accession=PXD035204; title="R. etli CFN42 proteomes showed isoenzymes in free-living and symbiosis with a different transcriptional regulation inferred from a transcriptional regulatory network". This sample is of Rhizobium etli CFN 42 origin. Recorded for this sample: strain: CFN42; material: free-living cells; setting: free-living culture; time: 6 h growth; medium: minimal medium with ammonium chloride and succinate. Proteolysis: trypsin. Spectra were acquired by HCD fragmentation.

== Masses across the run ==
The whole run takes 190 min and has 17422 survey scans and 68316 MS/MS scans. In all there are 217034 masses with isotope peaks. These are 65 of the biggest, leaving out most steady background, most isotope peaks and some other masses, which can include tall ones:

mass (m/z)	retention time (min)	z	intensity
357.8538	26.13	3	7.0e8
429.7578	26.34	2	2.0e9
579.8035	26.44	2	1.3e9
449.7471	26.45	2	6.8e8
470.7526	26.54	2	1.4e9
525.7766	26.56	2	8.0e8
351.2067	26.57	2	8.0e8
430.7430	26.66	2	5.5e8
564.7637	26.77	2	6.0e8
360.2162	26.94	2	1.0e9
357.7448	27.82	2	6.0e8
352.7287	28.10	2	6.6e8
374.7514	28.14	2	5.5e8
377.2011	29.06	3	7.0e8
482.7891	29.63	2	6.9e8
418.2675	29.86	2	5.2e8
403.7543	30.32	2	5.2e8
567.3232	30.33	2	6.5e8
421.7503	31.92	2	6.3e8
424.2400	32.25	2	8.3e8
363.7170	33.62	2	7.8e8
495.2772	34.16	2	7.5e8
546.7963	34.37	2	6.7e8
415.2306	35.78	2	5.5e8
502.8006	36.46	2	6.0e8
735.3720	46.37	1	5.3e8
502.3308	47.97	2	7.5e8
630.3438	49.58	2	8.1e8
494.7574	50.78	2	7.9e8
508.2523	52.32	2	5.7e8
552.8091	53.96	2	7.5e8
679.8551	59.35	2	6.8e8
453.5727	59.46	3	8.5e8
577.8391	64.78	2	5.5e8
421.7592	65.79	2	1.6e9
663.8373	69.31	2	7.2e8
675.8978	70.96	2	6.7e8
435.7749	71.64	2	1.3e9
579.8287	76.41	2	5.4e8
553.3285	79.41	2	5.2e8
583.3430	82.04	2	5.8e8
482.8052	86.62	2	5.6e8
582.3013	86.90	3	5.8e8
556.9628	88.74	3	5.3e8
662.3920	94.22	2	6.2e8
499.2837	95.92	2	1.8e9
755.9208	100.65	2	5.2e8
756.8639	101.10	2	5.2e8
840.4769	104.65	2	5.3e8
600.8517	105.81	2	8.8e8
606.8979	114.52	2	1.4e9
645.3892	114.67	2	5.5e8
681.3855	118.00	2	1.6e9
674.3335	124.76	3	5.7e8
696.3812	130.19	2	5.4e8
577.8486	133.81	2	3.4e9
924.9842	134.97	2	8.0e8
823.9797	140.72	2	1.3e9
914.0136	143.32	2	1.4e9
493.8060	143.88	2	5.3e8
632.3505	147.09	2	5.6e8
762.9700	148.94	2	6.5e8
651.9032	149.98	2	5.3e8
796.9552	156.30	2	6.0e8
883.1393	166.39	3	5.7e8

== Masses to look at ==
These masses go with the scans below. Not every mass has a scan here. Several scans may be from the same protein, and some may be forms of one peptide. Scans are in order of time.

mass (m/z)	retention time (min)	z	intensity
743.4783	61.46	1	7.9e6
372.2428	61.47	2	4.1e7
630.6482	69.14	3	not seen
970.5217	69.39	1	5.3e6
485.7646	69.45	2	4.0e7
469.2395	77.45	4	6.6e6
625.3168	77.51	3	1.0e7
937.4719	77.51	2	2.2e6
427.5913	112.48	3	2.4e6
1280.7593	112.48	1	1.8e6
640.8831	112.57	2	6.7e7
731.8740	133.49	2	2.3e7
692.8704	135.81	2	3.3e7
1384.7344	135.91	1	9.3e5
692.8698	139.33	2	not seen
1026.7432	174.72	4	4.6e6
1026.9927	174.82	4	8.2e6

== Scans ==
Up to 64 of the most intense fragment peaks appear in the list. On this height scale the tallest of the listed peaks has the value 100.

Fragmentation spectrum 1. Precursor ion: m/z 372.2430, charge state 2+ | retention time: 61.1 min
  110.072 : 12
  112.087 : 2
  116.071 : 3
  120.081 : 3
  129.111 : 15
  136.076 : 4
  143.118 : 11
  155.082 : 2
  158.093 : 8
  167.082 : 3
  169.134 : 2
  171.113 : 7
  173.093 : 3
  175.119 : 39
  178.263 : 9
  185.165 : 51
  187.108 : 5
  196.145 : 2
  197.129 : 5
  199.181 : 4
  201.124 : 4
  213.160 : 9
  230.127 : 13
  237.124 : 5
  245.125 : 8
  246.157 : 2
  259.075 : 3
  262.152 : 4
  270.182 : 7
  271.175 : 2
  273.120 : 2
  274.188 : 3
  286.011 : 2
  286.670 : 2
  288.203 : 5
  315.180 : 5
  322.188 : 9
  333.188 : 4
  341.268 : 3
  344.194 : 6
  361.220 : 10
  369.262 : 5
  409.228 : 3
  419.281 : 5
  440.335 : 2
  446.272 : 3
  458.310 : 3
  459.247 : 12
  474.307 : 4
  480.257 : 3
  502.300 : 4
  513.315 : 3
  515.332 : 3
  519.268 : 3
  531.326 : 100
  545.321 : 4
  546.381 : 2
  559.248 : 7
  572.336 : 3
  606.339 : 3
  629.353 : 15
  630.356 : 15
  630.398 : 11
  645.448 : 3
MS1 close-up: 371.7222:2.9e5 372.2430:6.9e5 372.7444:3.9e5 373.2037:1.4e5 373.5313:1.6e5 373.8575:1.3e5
Match: LVGIVSR
Confidence: almost certain
Other contenders: none
From: Hypothetical conserved protein (RHE_PF00490, Q2JYF6)
Labelled peaks: 531.33 -> y5, 185.17 -> a2, 175.12 -> y1, 630.40 -> y6, 143.12 -> GI-CO internal, 361.22 -> y3, 213.16 -> b2, 245.13 -> y2-NH3, 158.09 -> y1-NH3, 171.11 -> GI internal, 270.18 -> b3, 344.19 -> y3-NH3, 187.11 -> VS internal, 474.31 -> y4, 262.15 -> y2, 513.32 -> y5-H2O, 112.09 -> imm R-NH3

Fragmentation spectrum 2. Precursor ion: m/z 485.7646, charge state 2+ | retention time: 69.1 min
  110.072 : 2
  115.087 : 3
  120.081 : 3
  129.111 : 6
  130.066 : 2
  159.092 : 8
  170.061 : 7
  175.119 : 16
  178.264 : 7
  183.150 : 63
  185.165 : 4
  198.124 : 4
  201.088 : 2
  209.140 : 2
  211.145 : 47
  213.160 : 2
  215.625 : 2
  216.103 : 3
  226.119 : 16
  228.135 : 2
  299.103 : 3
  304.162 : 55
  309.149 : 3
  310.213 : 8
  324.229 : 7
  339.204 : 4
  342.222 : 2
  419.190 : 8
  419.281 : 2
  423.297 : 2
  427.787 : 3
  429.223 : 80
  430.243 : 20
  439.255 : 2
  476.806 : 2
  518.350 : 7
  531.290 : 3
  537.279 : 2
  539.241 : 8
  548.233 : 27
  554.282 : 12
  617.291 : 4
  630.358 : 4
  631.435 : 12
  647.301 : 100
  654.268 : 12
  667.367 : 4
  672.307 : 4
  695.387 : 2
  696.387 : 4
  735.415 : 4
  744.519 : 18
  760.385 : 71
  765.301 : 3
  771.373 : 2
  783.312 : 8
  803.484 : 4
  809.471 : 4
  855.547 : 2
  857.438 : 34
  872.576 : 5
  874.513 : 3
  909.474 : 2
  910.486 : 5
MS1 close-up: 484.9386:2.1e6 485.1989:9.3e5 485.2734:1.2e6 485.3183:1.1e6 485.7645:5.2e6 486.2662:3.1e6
Match: LPIVEDER
Confidence: almost certain
Other contenders: none
From: Hypothetical conserved protein (RHE_PF00490, Q2JYF6)
Labelled peaks: 647.30 -> y5, 429.22 -> y7++, 760.39 -> y6, 183.15 -> a2, 304.16 -> y2, 211.15 -> b2, 857.44 -> y7, 548.23 -> y4, 175.12 -> y1, 554.28 -> PIVED internal, 310.21 -> PIV internal, 419.19 -> y3, 324.23 -> b3, 185.17 -> IV-CO internal, 667.37 -> b6, 213.16 -> IV internal, 423.30 -> b4, 439.26 -> PIVE internal

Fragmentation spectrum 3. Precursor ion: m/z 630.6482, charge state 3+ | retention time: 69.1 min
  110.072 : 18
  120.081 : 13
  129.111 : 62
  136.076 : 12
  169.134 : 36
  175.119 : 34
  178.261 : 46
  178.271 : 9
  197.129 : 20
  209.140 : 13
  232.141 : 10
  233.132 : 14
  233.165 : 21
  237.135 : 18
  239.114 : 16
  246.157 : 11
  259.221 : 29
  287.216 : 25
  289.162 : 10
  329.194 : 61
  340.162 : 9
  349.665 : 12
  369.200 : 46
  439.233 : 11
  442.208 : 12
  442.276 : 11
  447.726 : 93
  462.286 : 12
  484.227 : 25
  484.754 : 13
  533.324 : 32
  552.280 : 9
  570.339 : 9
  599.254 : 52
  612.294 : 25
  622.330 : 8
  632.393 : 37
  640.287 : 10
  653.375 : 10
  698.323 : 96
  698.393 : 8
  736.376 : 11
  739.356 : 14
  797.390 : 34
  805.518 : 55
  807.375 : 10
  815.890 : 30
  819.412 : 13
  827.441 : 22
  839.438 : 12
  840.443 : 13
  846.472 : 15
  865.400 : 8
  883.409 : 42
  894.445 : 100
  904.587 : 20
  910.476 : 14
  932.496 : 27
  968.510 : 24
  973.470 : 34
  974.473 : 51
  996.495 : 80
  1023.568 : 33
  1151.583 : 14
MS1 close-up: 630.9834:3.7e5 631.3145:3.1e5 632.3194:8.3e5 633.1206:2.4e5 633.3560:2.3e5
Match: M[+15.9949]LQNHVSGLPVVDDHGR
Confidence: almost certain
Other contenders: none
From: Hypothetical conserved protein (RHE_PF00490, Q2JYF6)
Labelled peaks: 894.45 -> y8, 698.32 -> y6, 447.73 -> y8++, 996.50 -> b9, 599.25 -> y5, 369.20 -> y3, 883.41 -> b8, 175.12 -> y1, 797.39 -> y7, 932.50 -> b9-CH4SO, 612.29 -> a5, 484.23 -> y4, 197.13 -> b2-CH4SO, 110.07 -> imm H, 237.14 -> HV internal, 1151.58 -> y11, 739.36 -> b6, 233.13 -> a2, 209.14 -> HV-CO internal, 819.41 -> b8-CH4SO, 349.67 -> y6++, 442.21 -> b8++, 439.23 -> b4-CH4SO, 232.14 -> y2, 640.29 -> b5, 865.40 -> b8-H2O

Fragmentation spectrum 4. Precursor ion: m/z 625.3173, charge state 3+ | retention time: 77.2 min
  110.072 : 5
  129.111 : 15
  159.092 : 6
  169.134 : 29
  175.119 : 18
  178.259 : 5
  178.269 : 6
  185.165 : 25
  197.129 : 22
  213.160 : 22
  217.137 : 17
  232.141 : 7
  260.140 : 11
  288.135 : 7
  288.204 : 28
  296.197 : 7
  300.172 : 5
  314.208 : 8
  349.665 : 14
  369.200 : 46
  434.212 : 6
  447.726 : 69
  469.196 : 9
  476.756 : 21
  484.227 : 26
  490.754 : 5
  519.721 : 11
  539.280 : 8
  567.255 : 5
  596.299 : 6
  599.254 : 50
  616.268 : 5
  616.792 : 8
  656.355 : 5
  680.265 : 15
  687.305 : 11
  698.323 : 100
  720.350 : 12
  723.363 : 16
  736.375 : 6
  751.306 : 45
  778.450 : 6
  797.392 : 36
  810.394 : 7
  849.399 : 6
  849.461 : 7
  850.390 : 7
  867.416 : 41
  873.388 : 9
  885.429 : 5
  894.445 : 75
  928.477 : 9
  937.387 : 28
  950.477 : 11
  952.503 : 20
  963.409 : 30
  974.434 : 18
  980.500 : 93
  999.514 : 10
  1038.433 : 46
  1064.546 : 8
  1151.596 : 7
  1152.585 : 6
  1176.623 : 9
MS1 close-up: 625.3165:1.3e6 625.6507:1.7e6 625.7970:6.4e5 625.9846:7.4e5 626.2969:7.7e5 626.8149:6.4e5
Relative to scan 3, the neutral mass is about 15.99 Da lighter. Recurring here: scan 3's y3, y4, y5, y6, y6++, y7, y8 and y8++. Moved by the same mass, divided by the ion's charge: that scan's b6 to 723.36, b8 to 867.42, b8++ to 434.21, b9 to 980.50.
Match: MLQNHVSGLPVVDDHGR
Confidence: almost certain
Other contenders: none
From: Hypothetical conserved protein (RHE_PF00490, Q2JYF6)
Labelled peaks: 698.32 -> y6, 980.50 -> b9, 894.45 -> y8, 447.73 -> y8++, 599.25 -> y5, 369.20 -> y3, 867.42 -> b8, 797.39 -> y7, 169.13 -> PV-CO internal, 484.23 -> y4, 197.13 -> PV internal, 952.50 -> a9, 175.12 -> y1, 217.14 -> a2, 723.36 -> b6, 349.67 -> y6++, 1176.62 -> b11, 539.28 -> b10++, 1064.55 -> y10, 232.14 -> y2, 850.39 -> b8-NH3, 810.39 -> b7, 296.20 -> PVV internal, 849.40 -> b8-H2O, 434.21 -> b8++, 490.75 -> b9++, 110.07 -> imm H

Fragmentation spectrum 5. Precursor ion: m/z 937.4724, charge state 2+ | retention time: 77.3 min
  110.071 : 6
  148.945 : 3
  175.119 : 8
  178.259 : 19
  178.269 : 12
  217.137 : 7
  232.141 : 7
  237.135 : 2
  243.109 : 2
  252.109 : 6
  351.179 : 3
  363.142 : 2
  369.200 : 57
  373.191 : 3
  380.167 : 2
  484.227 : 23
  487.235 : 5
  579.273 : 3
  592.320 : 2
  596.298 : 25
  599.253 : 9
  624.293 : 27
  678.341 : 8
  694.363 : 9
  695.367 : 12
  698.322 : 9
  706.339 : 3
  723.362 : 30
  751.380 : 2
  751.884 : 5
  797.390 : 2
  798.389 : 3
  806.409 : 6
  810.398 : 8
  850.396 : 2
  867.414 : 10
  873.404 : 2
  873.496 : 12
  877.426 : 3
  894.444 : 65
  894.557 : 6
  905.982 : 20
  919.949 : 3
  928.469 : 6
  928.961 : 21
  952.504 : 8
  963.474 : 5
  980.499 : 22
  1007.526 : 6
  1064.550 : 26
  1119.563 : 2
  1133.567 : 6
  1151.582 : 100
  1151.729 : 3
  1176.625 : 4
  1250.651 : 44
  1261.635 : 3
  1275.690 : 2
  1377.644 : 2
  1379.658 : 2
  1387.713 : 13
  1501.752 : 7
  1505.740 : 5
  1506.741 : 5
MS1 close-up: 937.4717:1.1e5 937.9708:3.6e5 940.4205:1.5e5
Same neutral mass as scan 4, at another charge and at about the same time. The peaks in common include that scan's y2, y3, y4, y5, y6, y7, y8 and y10.
Match: MLQNHVSGLPVVDDHGR
Confidence: almost certain
Other contenders: none
From: Hypothetical conserved protein (RHE_PF00490, Q2JYF6)
Labelled peaks: 1151.58 -> y11, 894.44 -> y8, 369.20 -> y3, 1250.65 -> y12, 723.36 -> b6, 624.29 -> b5, 1064.55 -> y10, 596.30 -> a5, 484.23 -> y4, 980.50 -> b9, 928.96 -> precursor-NH3++, 1387.71 -> y13, 695.37 -> a6, 867.41 -> b8, 599.25 -> y5, 698.32 -> y6, 694.36 -> y13++, 175.12 -> y1, 810.40 -> b7, 952.50 -> a9, 1501.75 -> y14, 217.14 -> a2, 232.14 -> y2, 252.11 -> NH internal, 1007.53 -> y9, 1133.57 -> y11-H2O, 928.47 -> precursor-H2O++, 110.07 -> imm H, 806.41 -> y15-H2O++, 963.47 -> b9-NH3, 487.24 -> b4, 1506.74 -> b14 isotope, 1505.74 -> b14, 1176.63 -> b11, 706.34 -> b6-NH3, 877.43 -> y8-NH3, 351.18 -> NHV internal, 373.19 -> b3, 380.17 -> QNH internal, 751.38 -> y14++, 850.40 -> b8-NH3, 243.11 -> QN internal, 1275.69 -> b12, 237.14 -> HV internal, 797.39 -> y7

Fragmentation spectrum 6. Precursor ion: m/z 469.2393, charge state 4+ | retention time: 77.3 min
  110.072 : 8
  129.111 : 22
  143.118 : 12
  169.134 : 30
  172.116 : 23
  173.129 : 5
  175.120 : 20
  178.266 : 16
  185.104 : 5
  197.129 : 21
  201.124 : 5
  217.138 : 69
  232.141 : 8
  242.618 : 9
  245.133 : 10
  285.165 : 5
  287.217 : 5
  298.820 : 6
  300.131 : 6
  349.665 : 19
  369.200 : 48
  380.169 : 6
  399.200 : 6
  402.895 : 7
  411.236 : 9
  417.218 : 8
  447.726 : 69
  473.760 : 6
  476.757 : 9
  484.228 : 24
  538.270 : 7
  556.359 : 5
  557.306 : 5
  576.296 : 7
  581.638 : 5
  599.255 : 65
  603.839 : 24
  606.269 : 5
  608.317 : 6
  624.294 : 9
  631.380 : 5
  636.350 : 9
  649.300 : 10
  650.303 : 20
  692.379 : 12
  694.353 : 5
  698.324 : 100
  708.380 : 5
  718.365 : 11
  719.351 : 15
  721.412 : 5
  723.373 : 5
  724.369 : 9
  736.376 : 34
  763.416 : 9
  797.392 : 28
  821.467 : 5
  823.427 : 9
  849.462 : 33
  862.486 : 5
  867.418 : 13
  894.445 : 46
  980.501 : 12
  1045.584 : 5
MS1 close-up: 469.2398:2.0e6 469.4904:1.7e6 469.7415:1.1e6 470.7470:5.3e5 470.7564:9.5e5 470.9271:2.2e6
Same neutral mass as scan 4, in a different charge state and at about the same time. Shared peaks include that scan's y3, y4, y5, y6, y6++, y7, y8 and y8++.
Match: MLQNHVSGLPVVDDHGR
Confidence: almost certain
Other contenders: none
From: Hypothetical conserved protein (RHE_PF00490, Q2JYF6)
Labelled peaks: 698.32 -> y6, 217.14 -> a2, 447.73 -> y8++, 599.26 -> y5, 369.20 -> y3, 894.45 -> y8, 169.13 -> PV-CO internal, 797.39 -> y7, 484.23 -> y4, 197.13 -> PV internal, 175.12 -> y1, 349.67 -> y6++, 867.42 -> b8, 980.50 -> b9, 245.13 -> b2, 242.62 -> y4++, 624.29 -> b5, 110.07 -> imm H, 232.14 -> y2, 576.30 -> y11++, 298.82 -> y8+++, 300.13 -> y5++, 399.20 -> y7++, 380.17 -> QNH internal, 694.35 -> y13++, 581.64 -> y16+++, 185.10 -> y3++

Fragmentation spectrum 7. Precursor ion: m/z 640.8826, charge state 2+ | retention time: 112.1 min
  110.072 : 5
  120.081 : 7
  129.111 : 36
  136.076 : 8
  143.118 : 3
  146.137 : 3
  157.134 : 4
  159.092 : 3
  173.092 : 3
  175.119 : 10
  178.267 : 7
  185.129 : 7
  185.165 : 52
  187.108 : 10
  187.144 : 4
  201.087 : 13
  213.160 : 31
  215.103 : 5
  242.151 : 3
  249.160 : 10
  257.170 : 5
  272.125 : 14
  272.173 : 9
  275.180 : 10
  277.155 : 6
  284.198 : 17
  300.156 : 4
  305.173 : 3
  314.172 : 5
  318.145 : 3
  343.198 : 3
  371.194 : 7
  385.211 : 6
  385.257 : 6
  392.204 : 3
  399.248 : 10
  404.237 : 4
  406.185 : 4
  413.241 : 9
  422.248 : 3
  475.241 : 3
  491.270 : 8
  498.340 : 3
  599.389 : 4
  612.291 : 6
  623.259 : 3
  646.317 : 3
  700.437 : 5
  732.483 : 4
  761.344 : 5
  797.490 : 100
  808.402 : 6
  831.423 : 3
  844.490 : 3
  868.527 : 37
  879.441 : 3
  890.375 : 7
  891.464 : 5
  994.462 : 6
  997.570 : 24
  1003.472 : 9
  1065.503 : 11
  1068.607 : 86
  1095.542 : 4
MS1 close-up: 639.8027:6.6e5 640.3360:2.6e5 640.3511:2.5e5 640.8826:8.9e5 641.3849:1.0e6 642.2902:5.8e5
Match: VIAEAPTTILPR
Confidence: almost certain
Other contenders: none
From: Hypothetical conserved protein (RHE_PF00490, Q2JYF6)
Labelled peaks: 797.49 -> y7, 1068.61 -> y10, 185.17 -> a2, 868.53 -> y8, 213.16 -> b2, 997.57 -> y9, 284.20 -> b3, 272.13 -> AEA internal, 201.09 -> AE internal, 175.12 -> y1, 399.25 -> y7++, 413.24 -> b4, 272.17 -> y2, 371.19 -> APTT internal, 185.13 -> IA internal, 385.21 -> IAEA internal, 385.26 -> y3, 700.44 -> y6, 314.17 -> IAE internal, 300.16 -> PTT internal, 599.39 -> y5, 157.13 -> IA-CO internal, 498.34 -> y4, 173.09 -> AE-CO internal

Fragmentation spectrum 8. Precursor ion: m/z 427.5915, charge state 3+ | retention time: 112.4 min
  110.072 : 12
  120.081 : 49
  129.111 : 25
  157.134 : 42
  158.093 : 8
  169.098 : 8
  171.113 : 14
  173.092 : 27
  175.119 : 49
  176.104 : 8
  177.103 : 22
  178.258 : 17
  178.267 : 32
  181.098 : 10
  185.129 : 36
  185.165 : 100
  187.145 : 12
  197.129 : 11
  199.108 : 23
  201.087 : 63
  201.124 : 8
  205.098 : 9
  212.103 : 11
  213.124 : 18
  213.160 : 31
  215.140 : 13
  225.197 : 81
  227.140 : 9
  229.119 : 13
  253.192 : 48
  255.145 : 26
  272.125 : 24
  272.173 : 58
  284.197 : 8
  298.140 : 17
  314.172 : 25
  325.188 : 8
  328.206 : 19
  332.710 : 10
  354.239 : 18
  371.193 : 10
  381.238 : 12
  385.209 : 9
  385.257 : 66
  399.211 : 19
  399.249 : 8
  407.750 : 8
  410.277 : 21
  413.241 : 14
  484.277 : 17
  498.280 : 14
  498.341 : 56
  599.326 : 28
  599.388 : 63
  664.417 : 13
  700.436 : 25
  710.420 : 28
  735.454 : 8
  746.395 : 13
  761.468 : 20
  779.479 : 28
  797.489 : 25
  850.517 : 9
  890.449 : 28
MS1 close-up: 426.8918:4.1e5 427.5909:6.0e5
Same neutral mass as scan 7, at another charge and at about the same time. The peaks in common include that scan's y1, y2, y3, y4, y5, y6, y7 and y7++.
Match: VIAEAPTTILPR
Confidence: almost certain
Other contenders: none
From: Hypothetical conserved protein (RHE_PF00490, Q2JYF6)
Labelled peaks: 185.17 -> a2, 385.26 -> y3, 599.39 -> y5, 272.17 -> y2, 498.34 -> y4, 175.12 -> y1, 213.16 -> b2, 779.48 -> y7-H2O, 255.15 -> y2-NH3, 797.49 -> y7, 314.17 -> IAE internal, 700.44 -> y6, 272.13 -> AEA internal, 484.28 -> b5, 298.14 -> EAP internal, 413.24 -> b4, 371.19 -> APTT internal, 850.52 -> y8-H2O, 385.21 -> IAEA internal, 158.09 -> y1-NH3, 284.20 -> b3, 399.25 -> y7++

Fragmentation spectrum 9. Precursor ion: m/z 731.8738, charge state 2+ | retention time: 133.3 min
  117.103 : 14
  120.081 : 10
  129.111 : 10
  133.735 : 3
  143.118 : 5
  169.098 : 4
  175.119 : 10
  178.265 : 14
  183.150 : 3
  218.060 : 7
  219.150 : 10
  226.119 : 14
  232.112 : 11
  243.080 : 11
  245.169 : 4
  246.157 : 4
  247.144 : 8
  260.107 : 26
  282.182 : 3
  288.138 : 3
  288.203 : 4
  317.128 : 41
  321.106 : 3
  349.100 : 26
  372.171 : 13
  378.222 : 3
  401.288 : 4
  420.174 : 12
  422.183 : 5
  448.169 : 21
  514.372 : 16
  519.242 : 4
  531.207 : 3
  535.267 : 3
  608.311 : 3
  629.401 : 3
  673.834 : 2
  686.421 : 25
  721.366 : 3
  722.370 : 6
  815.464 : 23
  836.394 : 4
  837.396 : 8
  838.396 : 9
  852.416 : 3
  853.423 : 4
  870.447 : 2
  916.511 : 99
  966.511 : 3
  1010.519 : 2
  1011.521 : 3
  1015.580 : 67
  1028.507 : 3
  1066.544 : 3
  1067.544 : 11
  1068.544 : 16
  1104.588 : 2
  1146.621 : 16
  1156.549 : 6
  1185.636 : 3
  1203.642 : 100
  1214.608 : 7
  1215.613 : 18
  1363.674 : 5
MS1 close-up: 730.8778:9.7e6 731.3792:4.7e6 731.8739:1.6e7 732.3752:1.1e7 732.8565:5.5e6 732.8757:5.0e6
Match: VC[+57.0215]GMVTEGDLLLR
Confidence: almost certain
Other contenders: none
From: Hypothetical conserved protein (RHE_PF00490, Q2JYF6)
Labelled peaks: 1203.64 -> y11, 916.51 -> y8, 1015.58 -> y9, 317.13 -> b3, 349.10 -> C[+57.0215]GM internal, 260.11 -> b2, 686.42 -> y6, 815.46 -> y7, 448.17 -> b4, 514.37 -> y4, 1146.62 -> y10, 420.17 -> a4, 232.11 -> a2, 175.12 -> y1, 218.06 -> C[+57.0215]G internal, 1363.67 -> y12, 401.29 -> y3, 288.20 -> y2, 1185.64 -> y11-H2O, 288.14 -> GMV internal, 629.40 -> y5, 673.83 -> y12-NH3++

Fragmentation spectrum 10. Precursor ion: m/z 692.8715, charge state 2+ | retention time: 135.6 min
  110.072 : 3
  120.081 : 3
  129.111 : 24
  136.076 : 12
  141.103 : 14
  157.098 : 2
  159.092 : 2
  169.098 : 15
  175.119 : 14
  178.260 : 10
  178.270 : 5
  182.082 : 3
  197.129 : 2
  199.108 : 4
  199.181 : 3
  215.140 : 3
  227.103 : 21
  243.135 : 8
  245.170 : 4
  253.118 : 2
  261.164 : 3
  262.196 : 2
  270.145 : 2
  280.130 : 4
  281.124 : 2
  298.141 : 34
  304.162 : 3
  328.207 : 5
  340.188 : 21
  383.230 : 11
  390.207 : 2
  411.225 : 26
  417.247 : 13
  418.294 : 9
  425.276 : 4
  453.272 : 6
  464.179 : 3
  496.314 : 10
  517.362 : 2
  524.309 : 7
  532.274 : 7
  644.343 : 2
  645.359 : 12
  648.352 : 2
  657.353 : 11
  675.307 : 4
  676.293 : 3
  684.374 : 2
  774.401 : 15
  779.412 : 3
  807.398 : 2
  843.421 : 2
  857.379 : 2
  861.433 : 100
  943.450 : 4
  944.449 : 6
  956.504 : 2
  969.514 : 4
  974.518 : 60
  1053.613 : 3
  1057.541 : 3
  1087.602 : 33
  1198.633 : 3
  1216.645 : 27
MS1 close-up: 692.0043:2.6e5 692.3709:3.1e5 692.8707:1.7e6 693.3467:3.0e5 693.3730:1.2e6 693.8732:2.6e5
Match: APELISEIDLER
Confidence: almost certain
Other contenders: none
From: Hypothetical conserved protein (RHE_PF00490, Q2JYF6)
Labelled peaks: 861.43 -> y7, 974.52 -> y8, 298.14 -> b3, 1087.60 -> y9, 1216.65 -> y10, 411.23 -> b4, 340.19 -> PEL internal, 227.10 -> PE internal, 169.10 -> b2, 774.40 -> y6, 141.10 -> a2, 175.12 -> y1, 417.25 -> y3, 645.36 -> y5, 383.23 -> a4, 657.35 -> y11++, 496.31 -> a5, 243.14 -> EL internal, 524.31 -> b5, 532.27 -> y4, 453.27 -> PELI internal, 199.11 -> PE-CO internal, 280.13 -> b3-H2O, 1198.63 -> y10-H2O, 215.14 -> EL-CO internal, 304.16 -> y2, 843.42 -> y7-H2O, 956.50 -> y8-H2O, 270.15 -> a3, 648.35 -> y11-H2O++

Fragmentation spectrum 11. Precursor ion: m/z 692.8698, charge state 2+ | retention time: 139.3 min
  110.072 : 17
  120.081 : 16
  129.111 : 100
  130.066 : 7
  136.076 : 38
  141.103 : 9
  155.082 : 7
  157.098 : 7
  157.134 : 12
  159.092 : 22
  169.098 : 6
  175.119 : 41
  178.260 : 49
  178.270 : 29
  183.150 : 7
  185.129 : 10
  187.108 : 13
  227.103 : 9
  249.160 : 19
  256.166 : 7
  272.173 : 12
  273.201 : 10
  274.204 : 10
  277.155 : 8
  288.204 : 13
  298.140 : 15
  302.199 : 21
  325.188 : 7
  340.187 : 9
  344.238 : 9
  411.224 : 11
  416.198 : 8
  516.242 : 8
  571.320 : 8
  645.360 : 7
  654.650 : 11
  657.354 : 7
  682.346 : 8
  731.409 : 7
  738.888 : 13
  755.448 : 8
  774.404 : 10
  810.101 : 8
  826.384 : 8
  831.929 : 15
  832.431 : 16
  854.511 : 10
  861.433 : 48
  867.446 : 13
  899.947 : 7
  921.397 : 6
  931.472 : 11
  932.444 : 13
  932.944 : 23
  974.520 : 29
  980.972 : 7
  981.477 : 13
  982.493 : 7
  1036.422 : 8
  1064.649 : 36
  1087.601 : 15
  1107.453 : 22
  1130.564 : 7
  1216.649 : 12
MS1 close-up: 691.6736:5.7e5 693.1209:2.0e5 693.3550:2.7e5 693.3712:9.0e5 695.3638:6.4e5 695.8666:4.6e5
Same precursor as scan 10, but 4 min later. The peaks in common include that scan's y1, y5, y6, y7, y8, y9, y10 and y11++.
Match: APELISEIDLER
Confidence: almost certain
Other contenders: none
From: Hypothetical conserved protein (RHE_PF00490, Q2JYF6)
Labelled peaks: 861.43 -> y7, 175.12 -> y1, 974.52 -> y8, 1087.60 -> y9, 298.14 -> b3, 1216.65 -> y10, 411.22 -> b4, 774.40 -> y6, 141.10 -> a2, 340.19 -> PEL internal, 645.36 -> y5, 657.35 -> y11++, 169.10 -> b2

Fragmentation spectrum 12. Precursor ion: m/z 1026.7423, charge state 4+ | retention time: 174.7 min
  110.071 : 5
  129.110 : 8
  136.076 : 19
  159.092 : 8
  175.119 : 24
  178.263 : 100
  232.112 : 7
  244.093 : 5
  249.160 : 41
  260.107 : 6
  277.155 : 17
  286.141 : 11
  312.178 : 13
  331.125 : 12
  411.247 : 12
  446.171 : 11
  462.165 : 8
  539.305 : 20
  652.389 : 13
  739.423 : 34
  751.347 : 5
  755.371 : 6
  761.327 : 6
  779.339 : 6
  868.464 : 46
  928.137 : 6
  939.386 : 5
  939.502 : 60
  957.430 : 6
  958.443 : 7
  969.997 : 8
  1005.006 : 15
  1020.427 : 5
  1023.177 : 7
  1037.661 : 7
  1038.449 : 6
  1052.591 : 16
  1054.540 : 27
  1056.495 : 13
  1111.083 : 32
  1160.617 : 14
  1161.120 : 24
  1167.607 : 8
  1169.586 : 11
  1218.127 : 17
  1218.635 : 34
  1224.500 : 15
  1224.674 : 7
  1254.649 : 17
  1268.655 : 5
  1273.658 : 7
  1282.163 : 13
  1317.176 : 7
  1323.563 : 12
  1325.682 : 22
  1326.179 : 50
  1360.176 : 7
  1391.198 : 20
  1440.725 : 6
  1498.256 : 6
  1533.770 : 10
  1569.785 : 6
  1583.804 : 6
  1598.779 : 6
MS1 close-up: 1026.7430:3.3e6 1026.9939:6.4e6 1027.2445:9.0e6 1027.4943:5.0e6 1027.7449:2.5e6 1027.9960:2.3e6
Match: YIGSN[+0.9840]GWC[+57.0215]VADVMSQDVIVARPDSEVSDIAESLQVHR
Confidence: highly likely
Other contenders: none
From: Hypothetical conserved protein (RHE_PF00490, Q2JYF6)
Labelled peaks: 939.50 -> y8, 1326.18 -> y24++ isotope, 868.46 -> y7, 249.16 -> a2, 1218.64 -> y22++ isotope, 739.42 -> y6, 1111.08 -> y20++, 1054.54 -> y19++, 1161.12 -> y21++ isotope, 175.12 -> y1, 1325.68 -> y24++, 539.31 -> y4, 1391.20 -> y25++, 136.08 -> imm Y, 1254.65 -> y11, 1218.13 -> y22++, 277.16 -> b2, 1052.59 -> y9, 1224.50 -> b11, 1005.01 -> y18++, 1160.62 -> y21++, 652.39 -> y5, 1282.16 -> y23++, 312.18 -> y2, 411.25 -> y3, 331.13 -> SQD internal, 1323.56 -> b12, 446.17 -> SN[+0.9840]GW internal, 286.14 -> VAD internal, 1533.77 -> y28++, 159.09 -> imm W, 1167.61 -> y10, 462.17 -> MSQD internal, 1317.18 -> y24-NH3++, 232.11 -> C[+57.0215]V-CO internal, 1273.66 -> y23-NH3++, 1440.73 -> y26++, 260.11 -> C[+57.0215]V internal, 761.33 -> b7-H2O, 1569.79 -> y14, 1498.26 -> y27++, 779.34 -> b7, 110.07 -> imm H, 244.09 -> QD internal, 1020.43 -> b9-H2O, 751.35 -> a7

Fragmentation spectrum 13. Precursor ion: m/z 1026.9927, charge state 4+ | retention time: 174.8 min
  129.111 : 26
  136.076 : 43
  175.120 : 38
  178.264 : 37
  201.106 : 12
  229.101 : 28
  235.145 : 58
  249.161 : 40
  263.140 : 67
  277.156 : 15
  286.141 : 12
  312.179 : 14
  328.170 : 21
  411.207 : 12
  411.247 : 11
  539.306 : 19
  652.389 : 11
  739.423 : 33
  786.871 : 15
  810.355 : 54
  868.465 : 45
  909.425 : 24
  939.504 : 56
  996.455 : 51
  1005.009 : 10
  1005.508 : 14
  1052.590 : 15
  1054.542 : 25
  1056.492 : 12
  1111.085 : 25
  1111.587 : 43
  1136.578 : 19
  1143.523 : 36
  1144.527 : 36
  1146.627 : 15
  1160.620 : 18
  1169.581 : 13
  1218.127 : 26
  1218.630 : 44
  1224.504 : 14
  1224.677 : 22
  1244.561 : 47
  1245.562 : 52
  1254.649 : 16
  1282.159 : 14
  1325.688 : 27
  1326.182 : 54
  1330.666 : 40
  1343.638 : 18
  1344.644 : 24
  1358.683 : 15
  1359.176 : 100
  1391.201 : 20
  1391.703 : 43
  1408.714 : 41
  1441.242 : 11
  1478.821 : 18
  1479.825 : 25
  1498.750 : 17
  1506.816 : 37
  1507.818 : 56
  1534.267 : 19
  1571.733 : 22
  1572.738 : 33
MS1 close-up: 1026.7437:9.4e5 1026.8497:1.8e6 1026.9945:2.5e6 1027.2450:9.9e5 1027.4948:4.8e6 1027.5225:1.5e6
Match: YIGSN[+0.9840]GWC[+57.0215]VADVMSQDVIVARPDSEVSDIAESLQVHR picked at isotope +1
Confidence: highly likely
Other contenders: none
From: Hypothetical conserved protein (RHE_PF00490, Q2JYF6)
Labelled peaks: 939.50 -> y8, 1326.18 -> y24++ isotope, 868.47 -> y7, 1218.63 -> y22++ isotope, 1391.70 -> y25++ isotope, 136.08 -> imm Y, 1111.59 -> y20++ isotope, 249.16 -> a2, 175.12 -> y1, 739.42 -> y6, 1325.69 -> y24++, 1218.13 -> y22++, 1054.54 -> y19++, 1111.09 -> y20++, 1391.20 -> y25++, 539.31 -> y4, 1160.62 -> y21++, 1254.65 -> y11, 277.16 -> b2, 1052.59 -> y9, 1282.16 -> y23++, 312.18 -> y2, 1005.51 -> y18++ isotope, 1224.50 -> b11, 286.14 -> VAD internal, 652.39 -> y5, 411.25 -> y3, 1005.01 -> y18++

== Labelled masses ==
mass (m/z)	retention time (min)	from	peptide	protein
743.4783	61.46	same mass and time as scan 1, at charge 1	LVGIVSR	Hypothetical conserved protein (Q2JYF6)
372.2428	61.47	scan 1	LVGIVSR	Hypothetical conserved protein (Q2JYF6)
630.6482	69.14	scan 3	M[+15.9949]LQNHVSGLPVVDDHGR	Hypothetical conserved protein (Q2JYF6)
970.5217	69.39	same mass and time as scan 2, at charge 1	LPIVEDER	Hypothetical conserved protein (Q2JYF6)
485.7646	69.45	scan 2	LPIVEDER	Hypothetical conserved protein (Q2JYF6)
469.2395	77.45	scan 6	MLQNHVSGLPVVDDHGR	Hypothetical conserved protein (Q2JYF6)
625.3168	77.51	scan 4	MLQNHVSGLPVVDDHGR	Hypothetical conserved protein (Q2JYF6)
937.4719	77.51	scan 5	MLQNHVSGLPVVDDHGR	Hypothetical conserved protein (Q2JYF6)
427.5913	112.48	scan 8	VIAEAPTTILPR	Hypothetical conserved protein (Q2JYF6)
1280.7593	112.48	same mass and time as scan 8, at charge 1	VIAEAPTTILPR	Hypothetical conserved protein (Q2JYF6)
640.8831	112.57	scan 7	VIAEAPTTILPR	Hypothetical conserved protein (Q2JYF6)
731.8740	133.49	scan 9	VC[+57.0215]GMVTEGDLLLR	Hypothetical conserved protein (Q2JYF6)
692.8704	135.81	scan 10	APELISEIDLER	Hypothetical conserved protein (Q2JYF6)
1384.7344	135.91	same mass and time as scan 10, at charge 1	APELISEIDLER	Hypothetical conserved protein (Q2JYF6)
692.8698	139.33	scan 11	APELISEIDLER	Hypothetical conserved protein (Q2JYF6)
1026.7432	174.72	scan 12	YIGSN[+0.9840]GWC[+57.0215]VADVMSQDVIVARPDSEVSDIAESLQVHR	Hypothetical conserved protein (Q2JYF6)
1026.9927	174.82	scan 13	YIGSN[+0.9840]GWC[+57.0215]VADVMSQDVIVARPDSEVSDIAESLQVHR picked at isotope +1	Hypothetical conserved protein (Q2JYF6)

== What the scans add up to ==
- Scans 1, 2, 3, 4, 5, 6, 7, 8, 9, 10, 11, 12 and 13: 7 peptides of Hypothetical conserved protein (RHE_PF00490, Q2JYF6). These scans cover residues 27-56, 68-116, 120-134 and 140-151 of its 225 residues.